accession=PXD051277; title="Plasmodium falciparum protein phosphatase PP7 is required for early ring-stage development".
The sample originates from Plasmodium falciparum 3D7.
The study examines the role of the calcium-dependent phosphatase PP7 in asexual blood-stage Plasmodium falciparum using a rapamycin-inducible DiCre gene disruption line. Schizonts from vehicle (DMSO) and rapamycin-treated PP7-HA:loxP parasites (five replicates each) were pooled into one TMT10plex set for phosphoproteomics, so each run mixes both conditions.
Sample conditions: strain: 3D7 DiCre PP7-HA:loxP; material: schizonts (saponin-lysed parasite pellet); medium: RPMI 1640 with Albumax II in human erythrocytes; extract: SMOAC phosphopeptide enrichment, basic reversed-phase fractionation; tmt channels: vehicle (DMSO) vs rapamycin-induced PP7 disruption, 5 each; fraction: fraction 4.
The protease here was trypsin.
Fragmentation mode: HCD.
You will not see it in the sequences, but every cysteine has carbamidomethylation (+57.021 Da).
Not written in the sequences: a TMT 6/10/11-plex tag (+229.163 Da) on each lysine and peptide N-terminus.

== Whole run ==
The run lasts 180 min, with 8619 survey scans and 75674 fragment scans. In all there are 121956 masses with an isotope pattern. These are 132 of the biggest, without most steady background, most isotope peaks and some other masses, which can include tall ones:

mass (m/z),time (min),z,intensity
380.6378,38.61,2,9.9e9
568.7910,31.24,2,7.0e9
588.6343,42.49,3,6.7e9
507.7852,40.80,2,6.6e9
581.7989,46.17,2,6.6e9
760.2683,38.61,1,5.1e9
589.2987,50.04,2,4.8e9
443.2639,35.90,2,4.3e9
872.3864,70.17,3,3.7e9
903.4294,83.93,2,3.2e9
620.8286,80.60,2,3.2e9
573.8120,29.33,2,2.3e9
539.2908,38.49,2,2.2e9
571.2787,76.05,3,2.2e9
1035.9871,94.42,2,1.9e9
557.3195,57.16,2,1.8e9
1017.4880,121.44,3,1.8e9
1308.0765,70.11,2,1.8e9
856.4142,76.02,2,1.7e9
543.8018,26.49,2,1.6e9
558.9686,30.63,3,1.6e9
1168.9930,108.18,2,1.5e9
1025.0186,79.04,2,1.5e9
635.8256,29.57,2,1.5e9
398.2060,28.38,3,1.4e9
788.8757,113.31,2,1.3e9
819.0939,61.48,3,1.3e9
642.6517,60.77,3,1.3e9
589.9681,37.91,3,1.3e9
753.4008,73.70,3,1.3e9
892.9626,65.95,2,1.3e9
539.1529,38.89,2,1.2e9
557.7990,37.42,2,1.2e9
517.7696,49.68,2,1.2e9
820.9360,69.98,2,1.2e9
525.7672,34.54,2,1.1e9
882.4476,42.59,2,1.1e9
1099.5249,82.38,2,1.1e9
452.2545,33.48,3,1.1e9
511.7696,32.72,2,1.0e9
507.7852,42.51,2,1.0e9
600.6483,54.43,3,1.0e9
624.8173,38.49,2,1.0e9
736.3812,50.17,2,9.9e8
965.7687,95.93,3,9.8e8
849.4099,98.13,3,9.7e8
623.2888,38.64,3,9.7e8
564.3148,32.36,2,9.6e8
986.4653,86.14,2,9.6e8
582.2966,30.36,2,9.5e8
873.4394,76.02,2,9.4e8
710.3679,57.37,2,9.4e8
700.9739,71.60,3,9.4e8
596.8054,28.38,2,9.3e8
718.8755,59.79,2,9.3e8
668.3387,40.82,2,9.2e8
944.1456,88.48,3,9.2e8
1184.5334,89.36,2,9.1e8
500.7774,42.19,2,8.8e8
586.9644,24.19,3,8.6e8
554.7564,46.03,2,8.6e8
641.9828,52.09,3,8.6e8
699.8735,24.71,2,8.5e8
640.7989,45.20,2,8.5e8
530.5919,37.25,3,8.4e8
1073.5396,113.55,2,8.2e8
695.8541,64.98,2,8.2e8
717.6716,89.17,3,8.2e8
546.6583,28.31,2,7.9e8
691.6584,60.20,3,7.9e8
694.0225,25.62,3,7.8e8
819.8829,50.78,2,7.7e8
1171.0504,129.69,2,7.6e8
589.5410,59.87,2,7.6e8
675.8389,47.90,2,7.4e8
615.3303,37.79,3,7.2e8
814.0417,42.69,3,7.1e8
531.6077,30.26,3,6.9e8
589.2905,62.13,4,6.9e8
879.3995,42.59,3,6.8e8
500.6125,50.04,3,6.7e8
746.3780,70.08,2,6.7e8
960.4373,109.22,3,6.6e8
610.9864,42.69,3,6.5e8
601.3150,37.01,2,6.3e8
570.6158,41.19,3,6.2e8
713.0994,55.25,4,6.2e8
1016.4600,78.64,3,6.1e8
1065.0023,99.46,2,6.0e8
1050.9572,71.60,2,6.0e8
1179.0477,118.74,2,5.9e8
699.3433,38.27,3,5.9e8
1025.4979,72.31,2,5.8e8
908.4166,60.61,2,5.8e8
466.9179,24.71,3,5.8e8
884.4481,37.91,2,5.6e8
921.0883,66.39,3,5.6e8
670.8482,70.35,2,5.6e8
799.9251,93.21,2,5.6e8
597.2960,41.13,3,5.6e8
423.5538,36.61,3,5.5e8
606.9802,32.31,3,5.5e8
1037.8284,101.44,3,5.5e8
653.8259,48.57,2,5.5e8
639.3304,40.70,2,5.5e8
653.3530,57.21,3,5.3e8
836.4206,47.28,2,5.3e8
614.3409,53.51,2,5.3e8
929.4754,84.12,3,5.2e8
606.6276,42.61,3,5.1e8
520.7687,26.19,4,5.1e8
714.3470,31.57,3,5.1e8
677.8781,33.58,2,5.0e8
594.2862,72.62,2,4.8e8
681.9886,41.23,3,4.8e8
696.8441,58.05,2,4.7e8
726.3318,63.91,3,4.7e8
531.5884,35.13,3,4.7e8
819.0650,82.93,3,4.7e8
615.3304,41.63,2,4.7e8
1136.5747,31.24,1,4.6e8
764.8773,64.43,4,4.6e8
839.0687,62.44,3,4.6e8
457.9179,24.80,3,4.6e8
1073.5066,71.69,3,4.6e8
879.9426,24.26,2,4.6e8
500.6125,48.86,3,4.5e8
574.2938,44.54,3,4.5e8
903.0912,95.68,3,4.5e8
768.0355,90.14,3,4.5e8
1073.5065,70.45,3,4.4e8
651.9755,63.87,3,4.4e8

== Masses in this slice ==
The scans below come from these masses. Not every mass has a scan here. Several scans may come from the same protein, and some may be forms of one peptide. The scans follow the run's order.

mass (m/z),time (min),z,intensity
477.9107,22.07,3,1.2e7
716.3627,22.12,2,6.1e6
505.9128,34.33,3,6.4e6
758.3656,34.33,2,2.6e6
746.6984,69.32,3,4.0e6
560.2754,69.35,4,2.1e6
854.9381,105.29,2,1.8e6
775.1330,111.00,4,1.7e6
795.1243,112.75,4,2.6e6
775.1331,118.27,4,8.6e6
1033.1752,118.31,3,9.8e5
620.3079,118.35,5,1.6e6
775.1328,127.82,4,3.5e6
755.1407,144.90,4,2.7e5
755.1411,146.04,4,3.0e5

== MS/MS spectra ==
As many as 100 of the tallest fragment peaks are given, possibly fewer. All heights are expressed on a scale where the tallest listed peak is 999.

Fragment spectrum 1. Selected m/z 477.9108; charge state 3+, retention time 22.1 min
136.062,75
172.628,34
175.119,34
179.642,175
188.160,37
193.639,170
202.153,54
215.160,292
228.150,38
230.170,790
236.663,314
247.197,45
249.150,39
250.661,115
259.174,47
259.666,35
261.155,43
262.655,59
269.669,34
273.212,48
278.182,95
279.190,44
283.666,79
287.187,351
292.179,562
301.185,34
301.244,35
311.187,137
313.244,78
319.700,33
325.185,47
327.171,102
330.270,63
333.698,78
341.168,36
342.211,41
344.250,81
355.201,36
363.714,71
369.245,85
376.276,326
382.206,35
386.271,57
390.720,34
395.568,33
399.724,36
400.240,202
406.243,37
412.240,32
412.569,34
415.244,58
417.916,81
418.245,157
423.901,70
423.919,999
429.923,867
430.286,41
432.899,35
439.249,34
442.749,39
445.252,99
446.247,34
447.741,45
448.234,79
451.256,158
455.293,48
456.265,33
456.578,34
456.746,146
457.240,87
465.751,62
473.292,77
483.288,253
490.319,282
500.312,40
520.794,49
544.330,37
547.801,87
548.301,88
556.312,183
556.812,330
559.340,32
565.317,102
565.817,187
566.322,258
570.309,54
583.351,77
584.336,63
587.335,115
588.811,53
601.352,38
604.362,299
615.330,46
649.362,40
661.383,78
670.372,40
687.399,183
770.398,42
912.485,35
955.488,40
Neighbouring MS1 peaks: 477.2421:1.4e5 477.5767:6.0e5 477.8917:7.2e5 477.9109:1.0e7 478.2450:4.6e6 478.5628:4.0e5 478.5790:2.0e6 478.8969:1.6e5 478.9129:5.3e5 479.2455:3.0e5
Possible peptides:
#1 RNT(ph)M(ox)NNK [99%]
Fragment assignments:
193.639,b1²⁺
230.170,cleaved tag
250.661,b2²⁺
292.179,b3-H3PO4²⁺
341.168,b3²⁺
376.276,y1
386.271,b1
445.252,parent-H3PO4³⁺
456.578,parent-CH4SO³⁺
473.292,y2-NH3
483.288,b2-NH3
490.319,y2
500.312,b2
583.351,b3-H3PO4
587.335,y3-NH3
604.362,y3
687.399,y4-CH4SO

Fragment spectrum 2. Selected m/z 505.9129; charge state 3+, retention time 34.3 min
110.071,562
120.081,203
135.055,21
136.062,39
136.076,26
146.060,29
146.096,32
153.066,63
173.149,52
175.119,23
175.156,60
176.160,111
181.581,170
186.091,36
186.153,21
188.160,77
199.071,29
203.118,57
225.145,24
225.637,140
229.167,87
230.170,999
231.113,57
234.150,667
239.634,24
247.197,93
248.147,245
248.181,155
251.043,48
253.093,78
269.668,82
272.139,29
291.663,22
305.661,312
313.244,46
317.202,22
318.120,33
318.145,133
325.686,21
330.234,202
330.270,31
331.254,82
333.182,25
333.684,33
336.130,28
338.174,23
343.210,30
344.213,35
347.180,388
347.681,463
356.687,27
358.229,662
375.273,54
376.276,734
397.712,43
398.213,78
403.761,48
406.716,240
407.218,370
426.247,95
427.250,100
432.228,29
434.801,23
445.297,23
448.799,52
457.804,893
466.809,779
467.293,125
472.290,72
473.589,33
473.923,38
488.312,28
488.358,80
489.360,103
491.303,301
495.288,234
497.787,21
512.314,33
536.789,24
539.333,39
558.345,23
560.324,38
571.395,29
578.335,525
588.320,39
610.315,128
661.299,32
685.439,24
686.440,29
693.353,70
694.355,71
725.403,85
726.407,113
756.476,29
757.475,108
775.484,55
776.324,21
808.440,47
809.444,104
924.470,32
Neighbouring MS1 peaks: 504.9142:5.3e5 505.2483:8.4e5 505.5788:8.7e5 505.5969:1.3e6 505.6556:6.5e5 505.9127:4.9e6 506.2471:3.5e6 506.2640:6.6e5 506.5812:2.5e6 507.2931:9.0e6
Possible peptides:
#1 QHDT(ph)FSDK [99%]
Fragment assignments:
110.071,imm(H)
120.081,imm(F)
230.170,cleaved tag
239.634,b2-NH3²⁺
248.147,b2²⁺
305.661,b3²⁺
330.234,a1
347.180,b4-H3PO4²⁺
358.229,b1
376.276,y1
467.293,a2
491.303,y2
495.288,b2
560.324,y3-H2O
578.335,y3
610.315,b3
693.353,b4-H3PO4
725.403,y4
808.440,y5-H3PO4

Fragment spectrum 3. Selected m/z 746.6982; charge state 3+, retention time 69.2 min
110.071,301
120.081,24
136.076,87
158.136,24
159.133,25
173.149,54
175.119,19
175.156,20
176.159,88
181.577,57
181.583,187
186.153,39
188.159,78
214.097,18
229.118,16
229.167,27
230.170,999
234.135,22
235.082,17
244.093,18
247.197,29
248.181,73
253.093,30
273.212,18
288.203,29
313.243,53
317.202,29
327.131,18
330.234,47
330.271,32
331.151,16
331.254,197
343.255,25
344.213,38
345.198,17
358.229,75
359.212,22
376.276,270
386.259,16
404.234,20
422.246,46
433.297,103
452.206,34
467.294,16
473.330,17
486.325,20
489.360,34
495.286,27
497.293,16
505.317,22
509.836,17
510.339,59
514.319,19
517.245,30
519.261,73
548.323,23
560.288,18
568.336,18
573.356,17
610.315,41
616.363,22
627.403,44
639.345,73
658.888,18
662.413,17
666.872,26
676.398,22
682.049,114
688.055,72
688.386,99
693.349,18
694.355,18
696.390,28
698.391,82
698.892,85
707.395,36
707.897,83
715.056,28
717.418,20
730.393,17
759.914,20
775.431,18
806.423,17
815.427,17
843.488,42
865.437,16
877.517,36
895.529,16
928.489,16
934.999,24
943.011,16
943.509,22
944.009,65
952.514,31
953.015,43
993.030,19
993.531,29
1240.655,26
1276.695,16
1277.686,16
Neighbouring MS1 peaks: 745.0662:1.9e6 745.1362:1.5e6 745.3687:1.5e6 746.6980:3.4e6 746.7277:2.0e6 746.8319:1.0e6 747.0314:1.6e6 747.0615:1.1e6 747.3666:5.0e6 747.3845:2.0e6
Compared with scan 2, the neutral mass is about 722.36 Da heavier. Shared peaks include scan 2's b1, b2, b3 and y1.
Possible peptides:
#1 QHDT(ph)FS(ph)DKLDGK [99%]
Fragment assignments:
110.071,imm(H)
120.081,imm(F)
230.170,cleaved tag
330.234,a1
358.229,b1
376.276,y1
433.297,y2
467.294,a2
495.286,b2
509.836,y5²⁺
548.323,y3
610.315,b3
693.349,b4-H3PO4

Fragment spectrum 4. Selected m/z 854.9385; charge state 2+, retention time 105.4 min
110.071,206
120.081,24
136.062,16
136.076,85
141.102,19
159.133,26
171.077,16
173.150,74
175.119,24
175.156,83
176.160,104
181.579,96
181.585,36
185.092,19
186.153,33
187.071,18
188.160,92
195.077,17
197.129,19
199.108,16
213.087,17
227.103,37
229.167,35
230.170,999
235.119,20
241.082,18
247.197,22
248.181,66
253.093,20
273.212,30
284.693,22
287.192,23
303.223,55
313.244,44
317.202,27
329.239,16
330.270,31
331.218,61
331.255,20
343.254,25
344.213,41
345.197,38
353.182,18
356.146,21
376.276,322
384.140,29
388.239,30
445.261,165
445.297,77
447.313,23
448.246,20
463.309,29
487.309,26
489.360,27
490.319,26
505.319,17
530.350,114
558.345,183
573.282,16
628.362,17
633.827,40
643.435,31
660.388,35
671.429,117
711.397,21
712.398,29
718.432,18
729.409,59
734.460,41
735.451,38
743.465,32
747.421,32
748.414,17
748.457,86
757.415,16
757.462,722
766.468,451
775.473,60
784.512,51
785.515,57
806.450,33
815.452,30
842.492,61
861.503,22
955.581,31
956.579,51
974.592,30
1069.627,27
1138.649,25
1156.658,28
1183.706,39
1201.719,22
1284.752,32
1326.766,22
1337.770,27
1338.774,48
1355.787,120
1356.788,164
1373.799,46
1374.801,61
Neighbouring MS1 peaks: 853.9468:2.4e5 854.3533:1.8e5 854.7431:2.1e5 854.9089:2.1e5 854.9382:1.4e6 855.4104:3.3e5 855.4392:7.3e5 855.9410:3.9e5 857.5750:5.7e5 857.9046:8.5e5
Possible peptides:
#1 TGGILLS(ph)T(ph)NSK [75%]
#2 TGGILLS(ph)TNS(ph)K [25%]
Localization is not certain.
Fragment assignments under the best match:
230.170,cleaved tag
303.223,a1
331.218,b1
376.276,y1
388.239,b2
445.261,b3
445.297,y2-H2O
463.309,y2
530.350,a4
558.345,b4
643.435,a5
660.388,y4-H3PO4
671.429,b5
784.512,b6

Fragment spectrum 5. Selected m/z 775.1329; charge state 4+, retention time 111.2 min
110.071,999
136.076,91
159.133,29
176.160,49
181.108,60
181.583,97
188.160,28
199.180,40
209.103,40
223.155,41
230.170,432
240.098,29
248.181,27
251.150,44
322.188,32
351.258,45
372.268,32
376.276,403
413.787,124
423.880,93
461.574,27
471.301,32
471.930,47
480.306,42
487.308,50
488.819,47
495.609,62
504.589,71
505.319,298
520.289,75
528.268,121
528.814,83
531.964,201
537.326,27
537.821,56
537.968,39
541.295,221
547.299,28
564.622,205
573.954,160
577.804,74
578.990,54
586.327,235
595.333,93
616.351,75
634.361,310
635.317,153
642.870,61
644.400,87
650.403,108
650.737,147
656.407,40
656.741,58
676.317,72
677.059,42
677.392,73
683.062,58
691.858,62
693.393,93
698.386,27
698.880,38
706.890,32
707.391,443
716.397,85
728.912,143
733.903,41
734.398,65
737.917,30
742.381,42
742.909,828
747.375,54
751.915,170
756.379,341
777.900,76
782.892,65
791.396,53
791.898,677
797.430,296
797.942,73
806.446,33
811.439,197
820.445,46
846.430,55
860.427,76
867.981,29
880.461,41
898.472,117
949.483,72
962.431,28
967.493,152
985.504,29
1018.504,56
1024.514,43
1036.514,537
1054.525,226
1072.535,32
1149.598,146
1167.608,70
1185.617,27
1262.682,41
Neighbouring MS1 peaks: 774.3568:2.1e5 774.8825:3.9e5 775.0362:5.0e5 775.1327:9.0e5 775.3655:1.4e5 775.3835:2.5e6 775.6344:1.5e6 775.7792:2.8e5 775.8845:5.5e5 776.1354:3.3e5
Possible peptides:
#1 KRT(ph)DDDIEAHLLSS(ph)TYEEK [45%]
#2 KRT(ph)DDDIEAHLLS(ph)STYEEK [40%]
#3 KRT(ph)DDDIEAHLLSST(ph)YEEK [10%]
Localization is not certain.
Fragment assignments under the best match:
110.071,imm(H)
136.076,imm(Y)
181.108,AH-CO internal
209.103,AH internal
223.155,HL-CO internal
230.170,cleaved tag
251.150,HL internal
322.188,AHL internal
372.268,b2²⁺
376.276,y1
413.787,b3-H3PO4²⁺
423.880,b6³⁺
461.574,b7³⁺
471.301,b4-H3PO4²⁺
487.308,y2-H2O
504.589,b8³⁺
505.319,y2
520.289,b4²⁺
528.268,b9³⁺
528.814,b5-H3PO4²⁺
573.954,b10³⁺
577.804,b5²⁺
586.327,b6-H3PO4²⁺
616.351,y3-H2O
634.361,y3
635.317,b6²⁺
642.870,b7-H3PO4²⁺
691.858,b7²⁺
707.391,b8-H3PO4²⁺
742.909,b9-H3PO4²⁺
747.375,b8-H2O²⁺
756.379,b8²⁺
782.892,b9-H2O²⁺
791.898,b9²⁺
797.430,y4
811.439,b10-H3PO4²⁺
860.427,b10²⁺
867.981,b11-H3PO4²⁺
880.461,y5-H2O
898.472,y5
967.493,y6-H3PO4
1054.525,y7-H3PO4
1167.608,y8-H3PO4

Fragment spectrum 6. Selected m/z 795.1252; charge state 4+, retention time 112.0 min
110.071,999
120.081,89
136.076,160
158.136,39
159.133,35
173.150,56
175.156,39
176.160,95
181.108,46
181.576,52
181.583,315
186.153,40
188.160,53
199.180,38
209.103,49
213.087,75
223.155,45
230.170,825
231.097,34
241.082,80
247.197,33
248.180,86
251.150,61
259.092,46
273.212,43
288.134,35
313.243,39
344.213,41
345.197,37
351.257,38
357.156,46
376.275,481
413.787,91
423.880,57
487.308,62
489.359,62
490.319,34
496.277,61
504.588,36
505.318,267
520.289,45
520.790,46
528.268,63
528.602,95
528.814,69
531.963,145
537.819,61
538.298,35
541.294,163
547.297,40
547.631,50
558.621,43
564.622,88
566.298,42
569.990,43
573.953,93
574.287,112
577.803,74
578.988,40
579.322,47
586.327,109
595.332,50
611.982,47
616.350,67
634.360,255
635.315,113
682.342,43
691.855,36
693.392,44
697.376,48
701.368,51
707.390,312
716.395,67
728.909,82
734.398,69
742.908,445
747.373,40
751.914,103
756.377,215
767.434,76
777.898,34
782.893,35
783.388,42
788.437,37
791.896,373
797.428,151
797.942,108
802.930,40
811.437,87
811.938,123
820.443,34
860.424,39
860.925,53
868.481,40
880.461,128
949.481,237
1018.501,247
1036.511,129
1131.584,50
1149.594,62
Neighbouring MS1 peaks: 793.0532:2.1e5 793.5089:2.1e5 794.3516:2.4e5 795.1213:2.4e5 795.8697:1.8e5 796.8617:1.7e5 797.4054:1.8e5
Possible peptides:
#1 KRT(ph)DDDIEAHLLSS(ph)T(ph)YEEK [45%]
#2 KRT(ph)DDDIEAHLLS(ph)ST(ph)YEEK [40%]
#3 KRT(ph)DDDIEAHLLS(ph)S(ph)TYEEK [10%]
Localization is not certain.
Fragment assignments under the best match:
110.071,imm(H)
136.076,imm(Y)
181.108,AH-CO internal
209.103,AH internal
223.155,HL-CO internal
230.170,cleaved tag
231.097,EE-CO internal
241.082,EE-H2O internal
251.150,HL internal
259.092,EE internal
376.275,y1
413.787,b3-H3PO4²⁺
423.880,b6³⁺
487.308,y2-H2O
504.588,b8³⁺
505.318,y2
520.289,b4²⁺
520.790,b4²⁺ 13C
528.268,b9³⁺
528.602,b9³⁺ 13C
528.814,b5-H3PO4²⁺
573.953,b10³⁺
574.287,b10³⁺ 13C
577.803,b5²⁺
586.327,b6-H3PO4²⁺
616.350,y3-H2O
634.360,y3
635.315,b6²⁺
691.855,b7²⁺
707.390,b8-H3PO4²⁺
742.908,b9-H3PO4²⁺
747.373,b8-H2O²⁺
756.377,b8²⁺
782.893,b9-H2O²⁺
783.388,b9-NH3²⁺
791.896,b9²⁺
797.428,y4
811.437,b10-H3PO4²⁺
811.938,b10-H3PO4²⁺ 13C
860.424,b10²⁺
860.925,b10²⁺ 13C
880.461,y5-H3PO4

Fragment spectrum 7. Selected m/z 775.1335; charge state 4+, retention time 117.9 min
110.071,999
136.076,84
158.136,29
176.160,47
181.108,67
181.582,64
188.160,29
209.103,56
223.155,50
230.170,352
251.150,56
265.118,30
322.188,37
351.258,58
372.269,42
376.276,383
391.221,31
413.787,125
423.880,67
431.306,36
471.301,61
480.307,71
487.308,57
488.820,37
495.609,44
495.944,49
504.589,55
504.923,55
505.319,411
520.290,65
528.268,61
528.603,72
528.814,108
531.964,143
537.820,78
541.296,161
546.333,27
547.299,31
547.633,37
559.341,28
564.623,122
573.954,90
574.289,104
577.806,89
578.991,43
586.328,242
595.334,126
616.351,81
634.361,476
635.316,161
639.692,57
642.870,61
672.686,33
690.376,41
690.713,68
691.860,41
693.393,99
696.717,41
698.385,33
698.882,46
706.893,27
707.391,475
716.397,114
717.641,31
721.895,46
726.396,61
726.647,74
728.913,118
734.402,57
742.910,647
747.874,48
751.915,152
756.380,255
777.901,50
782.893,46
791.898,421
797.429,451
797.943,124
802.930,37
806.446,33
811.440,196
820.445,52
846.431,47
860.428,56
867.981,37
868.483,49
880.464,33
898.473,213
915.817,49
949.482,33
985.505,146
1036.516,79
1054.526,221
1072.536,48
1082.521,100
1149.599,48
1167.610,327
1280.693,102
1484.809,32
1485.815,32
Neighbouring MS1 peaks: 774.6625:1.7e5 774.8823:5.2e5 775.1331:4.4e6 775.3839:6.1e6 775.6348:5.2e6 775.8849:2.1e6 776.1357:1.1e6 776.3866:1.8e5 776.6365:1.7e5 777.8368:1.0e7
Possible peptides:
#1 KRT(ph)DDDIEAHLLS(ph)STYEEK [95%]
Fragment assignments:
110.071,imm(H)
136.076,imm(Y)
181.108,AH-CO internal
209.103,AH internal
223.155,HL-CO internal
230.170,cleaved tag
251.150,HL internal
265.118,TY internal
322.188,AHL internal
372.269,b2²⁺
376.276,y1
413.787,b3-H3PO4²⁺
423.880,b6³⁺
471.301,b4-H3PO4²⁺
487.308,y2-H2O
504.589,b8³⁺
504.923,b8³⁺ 13C
505.319,y2
520.290,b4²⁺
528.268,b9³⁺
528.603,b9³⁺ 13C
528.814,b5-H3PO4²⁺
573.954,b10³⁺
574.289,b10³⁺ 13C
577.806,b5²⁺
586.328,b6-H3PO4²⁺
616.351,y3-H2O
634.361,y3
635.316,b6²⁺
642.870,b7-H3PO4²⁺
691.860,b7²⁺
707.391,b8-H3PO4²⁺
742.910,b9-H3PO4²⁺
756.380,b8²⁺
782.893,b9-H2O²⁺
791.898,b9²⁺
797.429,y4
811.440,b10-H3PO4²⁺
860.428,b10²⁺
867.981,b11-H3PO4²⁺
868.483,b11-H3PO4²⁺ 13C
880.464,y5-H2O
898.473,y5
985.505,y6
1054.526,y7-H3PO4
1167.610,y8-H3PO4
1280.693,y9-H3PO4
1484.809,b9-H3PO4
1485.815,b9-H3PO4 13C

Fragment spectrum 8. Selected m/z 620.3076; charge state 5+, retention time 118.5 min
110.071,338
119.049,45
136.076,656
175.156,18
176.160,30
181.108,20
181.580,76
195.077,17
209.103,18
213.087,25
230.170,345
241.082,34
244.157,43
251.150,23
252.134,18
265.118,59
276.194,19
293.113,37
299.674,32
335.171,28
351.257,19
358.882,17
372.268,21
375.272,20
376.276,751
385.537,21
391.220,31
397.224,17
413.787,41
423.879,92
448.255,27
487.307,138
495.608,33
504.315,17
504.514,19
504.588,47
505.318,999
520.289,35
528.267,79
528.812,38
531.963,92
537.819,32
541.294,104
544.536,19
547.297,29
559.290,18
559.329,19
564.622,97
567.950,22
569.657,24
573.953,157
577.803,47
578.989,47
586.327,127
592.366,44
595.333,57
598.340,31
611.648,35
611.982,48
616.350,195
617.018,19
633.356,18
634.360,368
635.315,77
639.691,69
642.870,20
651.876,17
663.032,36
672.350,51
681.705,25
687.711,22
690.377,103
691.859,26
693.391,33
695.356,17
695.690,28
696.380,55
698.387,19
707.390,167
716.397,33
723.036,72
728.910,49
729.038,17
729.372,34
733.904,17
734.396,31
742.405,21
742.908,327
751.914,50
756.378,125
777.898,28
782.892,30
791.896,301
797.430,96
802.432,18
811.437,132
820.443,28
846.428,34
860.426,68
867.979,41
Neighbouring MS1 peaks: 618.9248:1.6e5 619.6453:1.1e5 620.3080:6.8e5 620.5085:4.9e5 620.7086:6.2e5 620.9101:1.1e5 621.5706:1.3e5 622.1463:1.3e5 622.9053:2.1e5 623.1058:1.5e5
The same neutral mass as scan 7, at another charge. Shared peaks include that scan's b9²⁺, b9³⁺, b10²⁺, b10³⁺, y1, y2, y3 and y4.
Possible peptides:
#1 KRT(ph)DDDIEAHLLS(ph)STYEEK [50%]
#2 KRT(ph)DDDIEAHLLSS(ph)TYEEK [35%]
#3 KRT(ph)DDDIEAHLLSST(ph)YEEK [15%]
Localization is not certain.
Fragment assignments under the best match:
110.071,imm(H)
136.076,imm(Y)
181.108,AH-CO internal
209.103,AH internal
230.170,cleaved tag
244.157,y2-H2O²⁺
251.150,HL internal
265.118,TY internal
293.113,YE internal
372.268,b2²⁺
376.276,y1
385.537,b5³⁺
413.787,b3-H3PO4²⁺
423.879,b6³⁺
487.307,y2-H2O
504.588,b8³⁺
505.318,y2
520.289,b4²⁺
528.267,b9³⁺
528.812,b5-H3PO4²⁺
573.953,b10³⁺
577.803,b5²⁺
586.327,b6-H3PO4²⁺
611.648,b11³⁺
611.982,b11³⁺ 13C
616.350,y3-H2O
634.360,y3
635.315,b6²⁺
642.870,b7-H3PO4²⁺
691.859,b7²⁺
707.390,b8-H3PO4²⁺
742.908,b9-H3PO4²⁺
756.378,b8²⁺
782.892,b9-H2O²⁺
791.896,b9²⁺
797.430,y4
811.437,b10-H3PO4²⁺
860.426,b10²⁺
867.979,b11-H3PO4²⁺

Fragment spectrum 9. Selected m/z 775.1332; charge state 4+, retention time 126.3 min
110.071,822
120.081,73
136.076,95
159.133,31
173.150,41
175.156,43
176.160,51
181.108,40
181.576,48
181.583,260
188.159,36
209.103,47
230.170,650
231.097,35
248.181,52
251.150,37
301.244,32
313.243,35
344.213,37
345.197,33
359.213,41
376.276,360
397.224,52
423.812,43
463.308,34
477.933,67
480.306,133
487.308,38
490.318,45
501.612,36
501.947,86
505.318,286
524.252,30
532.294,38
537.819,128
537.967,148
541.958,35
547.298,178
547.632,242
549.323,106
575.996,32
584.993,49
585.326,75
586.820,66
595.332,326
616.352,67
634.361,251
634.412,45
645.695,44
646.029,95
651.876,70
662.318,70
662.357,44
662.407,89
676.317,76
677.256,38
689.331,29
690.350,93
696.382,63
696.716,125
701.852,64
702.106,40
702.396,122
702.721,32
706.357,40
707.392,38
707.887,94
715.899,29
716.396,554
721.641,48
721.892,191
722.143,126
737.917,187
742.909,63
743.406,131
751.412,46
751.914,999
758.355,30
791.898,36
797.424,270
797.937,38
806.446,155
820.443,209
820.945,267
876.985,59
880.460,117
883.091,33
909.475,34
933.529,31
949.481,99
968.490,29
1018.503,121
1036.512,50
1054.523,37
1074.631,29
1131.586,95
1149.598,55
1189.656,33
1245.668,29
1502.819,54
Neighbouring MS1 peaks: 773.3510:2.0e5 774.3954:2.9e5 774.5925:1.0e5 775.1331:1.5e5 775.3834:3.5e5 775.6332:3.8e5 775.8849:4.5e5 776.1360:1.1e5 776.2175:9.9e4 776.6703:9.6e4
Same precursor as scan 7, but 8 min later. A modification may sit on another residue here, which would move the fragments between the two sites. The peaks in common include scan 7's y1, y2, y3 and y4.
Possible peptides:
#1 KRTDDDIEAHLLSS(ph)T(ph)YEEK [50%]
#2 KRTDDDIEAHLLS(ph)ST(ph)YEEK [35%]
#3 KRTDDDIEAHLLS(ph)S(ph)TYEEK [10%]
Localization is not certain.
Fragment assignments under the best match:
110.071,imm(H)
136.076,imm(Y)
181.108,AH-CO internal
209.103,AH internal
230.170,cleaved tag
251.150,HL internal
376.276,y1
397.224,b6³⁺
477.933,b8³⁺
480.306,b4²⁺
487.308,y2-H2O
501.612,b9³⁺
505.318,y2
537.819,b5²⁺
547.298,b10³⁺
547.632,b10³⁺ 13C
584.993,b11³⁺
585.326,b11³⁺ 13C
586.820,b6-NH3²⁺
595.332,b6²⁺
616.352,y3-H2O
634.361,y3
651.876,b7²⁺
707.392,b8-H2O²⁺
707.887,b8-NH3²⁺
716.396,b8²⁺
742.909,b9-H2O²⁺
743.406,b9-NH3²⁺
751.914,b9²⁺
797.424,y4
820.443,b10²⁺
820.945,b10²⁺ 13C
876.985,b11²⁺
880.460,y5-H3PO4
933.529,b12²⁺
1074.631,b5
1189.656,b6
1502.819,b9

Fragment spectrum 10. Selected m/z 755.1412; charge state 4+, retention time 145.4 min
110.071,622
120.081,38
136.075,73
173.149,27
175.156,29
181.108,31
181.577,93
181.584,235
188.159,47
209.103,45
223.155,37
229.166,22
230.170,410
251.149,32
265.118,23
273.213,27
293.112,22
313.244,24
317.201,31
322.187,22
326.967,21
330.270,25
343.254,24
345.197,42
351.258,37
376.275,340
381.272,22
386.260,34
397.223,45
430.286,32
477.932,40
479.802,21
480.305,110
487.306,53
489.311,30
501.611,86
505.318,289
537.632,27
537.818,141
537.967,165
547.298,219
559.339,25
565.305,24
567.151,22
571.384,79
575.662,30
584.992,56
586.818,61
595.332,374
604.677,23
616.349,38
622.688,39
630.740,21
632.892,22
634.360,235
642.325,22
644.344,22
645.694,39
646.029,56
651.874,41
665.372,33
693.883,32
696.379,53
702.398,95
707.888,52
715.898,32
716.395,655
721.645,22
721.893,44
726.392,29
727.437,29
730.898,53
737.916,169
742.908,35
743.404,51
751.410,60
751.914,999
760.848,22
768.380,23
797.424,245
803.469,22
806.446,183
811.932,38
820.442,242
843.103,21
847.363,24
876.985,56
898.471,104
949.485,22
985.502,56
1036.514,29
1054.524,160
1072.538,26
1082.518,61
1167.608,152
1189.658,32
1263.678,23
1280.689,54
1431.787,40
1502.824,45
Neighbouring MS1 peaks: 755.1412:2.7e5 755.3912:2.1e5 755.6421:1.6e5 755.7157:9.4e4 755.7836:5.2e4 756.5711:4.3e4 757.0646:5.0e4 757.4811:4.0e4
Relative to scan 7, this peptide measures about 79.97 Da lighter. The peaks in common include that scan's y1, y2, y3, y4, y5 and y6. Moved by the same mass, divided by the ion's charge: that scan's b4²⁺ to 480.305, b5²⁺ to 537.818, b6²⁺ to 595.332, b6³⁺ to 397.223, b7²⁺ to 651.874.
Possible peptides:
#1 KRTDDDIEAHLLS(ph)STYEEK [95%]
#2 KRTDDDIEAHLLSS(ph)TYEEK [5%]
Localization is not certain.
Fragment assignments under the best match:
110.071,imm(H)
136.075,imm(Y)
181.108,AH-CO internal
209.103,AH internal
223.155,HL-CO internal
230.170,cleaved tag
251.149,HL internal
265.118,TY internal
293.112,YE internal
322.187,AHL internal
376.275,y1
397.223,b6³⁺
477.932,b8³⁺
480.305,b4²⁺
487.306,y2-H2O
501.611,b9³⁺
505.318,y2
537.818,b5²⁺
547.298,b10³⁺
584.992,b11³⁺
586.818,b6-NH3²⁺
595.332,b6²⁺
616.349,y3-H2O
622.688,b12³⁺
634.360,y3
651.874,b7²⁺
707.888,b8-NH3²⁺
716.395,b8²⁺
742.908,b9-H2O²⁺
743.404,b9-NH3²⁺
751.914,b9²⁺
797.424,y4
811.932,b10-NH3²⁺
820.442,b10²⁺
876.985,b11²⁺
898.471,y5
985.502,y6
1054.524,y7-H3PO4
1167.608,y8-H3PO4
1189.658,b6
1280.689,y9-H3PO4
1431.787,b8
1502.824,b9

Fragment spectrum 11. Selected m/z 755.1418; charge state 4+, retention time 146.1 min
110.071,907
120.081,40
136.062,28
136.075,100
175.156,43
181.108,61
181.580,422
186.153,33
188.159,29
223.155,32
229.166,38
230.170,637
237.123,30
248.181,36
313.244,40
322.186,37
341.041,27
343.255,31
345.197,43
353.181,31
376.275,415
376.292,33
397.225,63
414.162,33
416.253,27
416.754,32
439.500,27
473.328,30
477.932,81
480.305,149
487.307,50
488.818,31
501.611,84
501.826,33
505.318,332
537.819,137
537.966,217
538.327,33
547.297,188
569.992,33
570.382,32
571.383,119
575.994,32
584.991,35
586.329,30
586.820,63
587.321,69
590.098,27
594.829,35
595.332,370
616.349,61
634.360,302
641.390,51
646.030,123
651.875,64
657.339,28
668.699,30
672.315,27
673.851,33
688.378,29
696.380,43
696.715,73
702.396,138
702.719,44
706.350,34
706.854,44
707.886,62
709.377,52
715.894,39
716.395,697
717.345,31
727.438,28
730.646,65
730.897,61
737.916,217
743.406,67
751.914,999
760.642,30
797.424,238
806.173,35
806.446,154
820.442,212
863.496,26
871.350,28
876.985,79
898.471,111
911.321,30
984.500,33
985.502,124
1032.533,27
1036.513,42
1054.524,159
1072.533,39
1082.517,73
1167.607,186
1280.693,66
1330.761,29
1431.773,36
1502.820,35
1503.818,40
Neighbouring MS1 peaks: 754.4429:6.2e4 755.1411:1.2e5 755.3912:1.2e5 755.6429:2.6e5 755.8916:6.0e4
The same precursor as scan 10. Recurring here: that scan's b11²⁺, b11³⁺, y1, y2, y3, y4, y5 and y6.
Possible peptides:
#1 KRTDDDIEAHLLS(ph)STYEEK [95%]
Fragment assignments:
110.071,imm(H)
136.075,imm(Y)
230.170,cleaved tag
322.186,AHL internal
376.275,y1
397.225,b6³⁺
477.932,b8³⁺
480.305,b4²⁺
487.307,y2-H2O
501.611,b9³⁺
505.318,y2
537.819,b5²⁺
547.297,b10³⁺
584.991,b11³⁺
586.329,b6-H2O²⁺
586.820,b6-NH3²⁺
587.321,b6-NH3²⁺ 13C
595.332,b6²⁺
616.349,y3-H2O
634.360,y3
651.875,b7²⁺
707.886,b8-NH3²⁺
709.377,y10-H3PO4²⁺
716.395,b8²⁺
730.646,parent-H3PO4⁴⁺
730.897,parent-H3PO4⁴⁺ 13C
743.406,b9-NH3²⁺
751.914,b9²⁺
797.424,y4
820.442,b10²⁺
876.985,b11²⁺
898.471,y5
985.502,y6
1054.524,y7-H3PO4
1167.607,y8-H3PO4
1280.693,y9-H3PO4
1431.773,b8
1502.820,b9
1503.818,b9 13C

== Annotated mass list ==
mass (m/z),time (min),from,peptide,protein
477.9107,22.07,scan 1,RNT(ph)M(ox)NNK,"V-type proton ATPase subunit a, putative (Q8IAQ8)"
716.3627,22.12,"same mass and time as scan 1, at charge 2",RNT(ph)M(ox)NNK,"V-type proton ATPase subunit a, putative (Q8IAQ8)"
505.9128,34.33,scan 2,QHDT(ph)FSDK,"V-type proton ATPase subunit a, putative (Q8IAQ8)"
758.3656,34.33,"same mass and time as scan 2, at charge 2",QHDT(ph)FSDK,"V-type proton ATPase subunit a, putative (Q8IAQ8)"
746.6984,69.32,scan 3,QHDT(ph)FS(ph)DKLDGK,"V-type proton ATPase subunit a, putative (Q8IAQ8)"
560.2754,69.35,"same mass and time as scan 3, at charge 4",QHDT(ph)FS(ph)DKLDGK,"V-type proton ATPase subunit a, putative (Q8IAQ8)"
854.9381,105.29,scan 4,TGGILLS(ph)T(ph)NSK (site uncertain),"V-type proton ATPase subunit a, putative (Q8IAQ8)"
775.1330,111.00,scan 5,KRT(ph)DDDIEAHLLSS(ph)TYEEK (site uncertain),"V-type proton ATPase subunit a, putative (Q8IAQ8)"
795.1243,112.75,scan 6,KRT(ph)DDDIEAHLLSS(ph)T(ph)YEEK (site uncertain),"V-type proton ATPase subunit a, putative (Q8IAQ8)"
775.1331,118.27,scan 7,KRT(ph)DDDIEAHLLS(ph)STYEEK,"V-type proton ATPase subunit a, putative (Q8IAQ8)"
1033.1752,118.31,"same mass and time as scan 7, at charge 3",KRT(ph)DDDIEAHLLS(ph)STYEEK,"V-type proton ATPase subunit a, putative (Q8IAQ8)"
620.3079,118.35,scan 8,KRT(ph)DDDIEAHLLS(ph)STYEEK (site uncertain),"V-type proton ATPase subunit a, putative (Q8IAQ8)"
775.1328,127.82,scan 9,KRTDDDIEAHLLSS(ph)T(ph)YEEK (site uncertain),"V-type proton ATPase subunit a, putative (Q8IAQ8)"
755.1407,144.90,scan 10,KRTDDDIEAHLLS(ph)STYEEK (site uncertain),"V-type proton ATPase subunit a, putative (Q8IAQ8)"
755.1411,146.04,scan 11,KRTDDDIEAHLLS(ph)STYEEK,"V-type proton ATPase subunit a, putative (Q8IAQ8)"

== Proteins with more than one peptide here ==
- Scans 1, 2, 3, 4, 5, 6, 7, 8, 9, 10 and 11: 5 peptides of V-type proton ATPase subunit a, putative (PF3D7_0806800, Q8IAQ8). These scans cover residues 269-280, 810-820, 840-846 and 888-906 of its 1053 residues.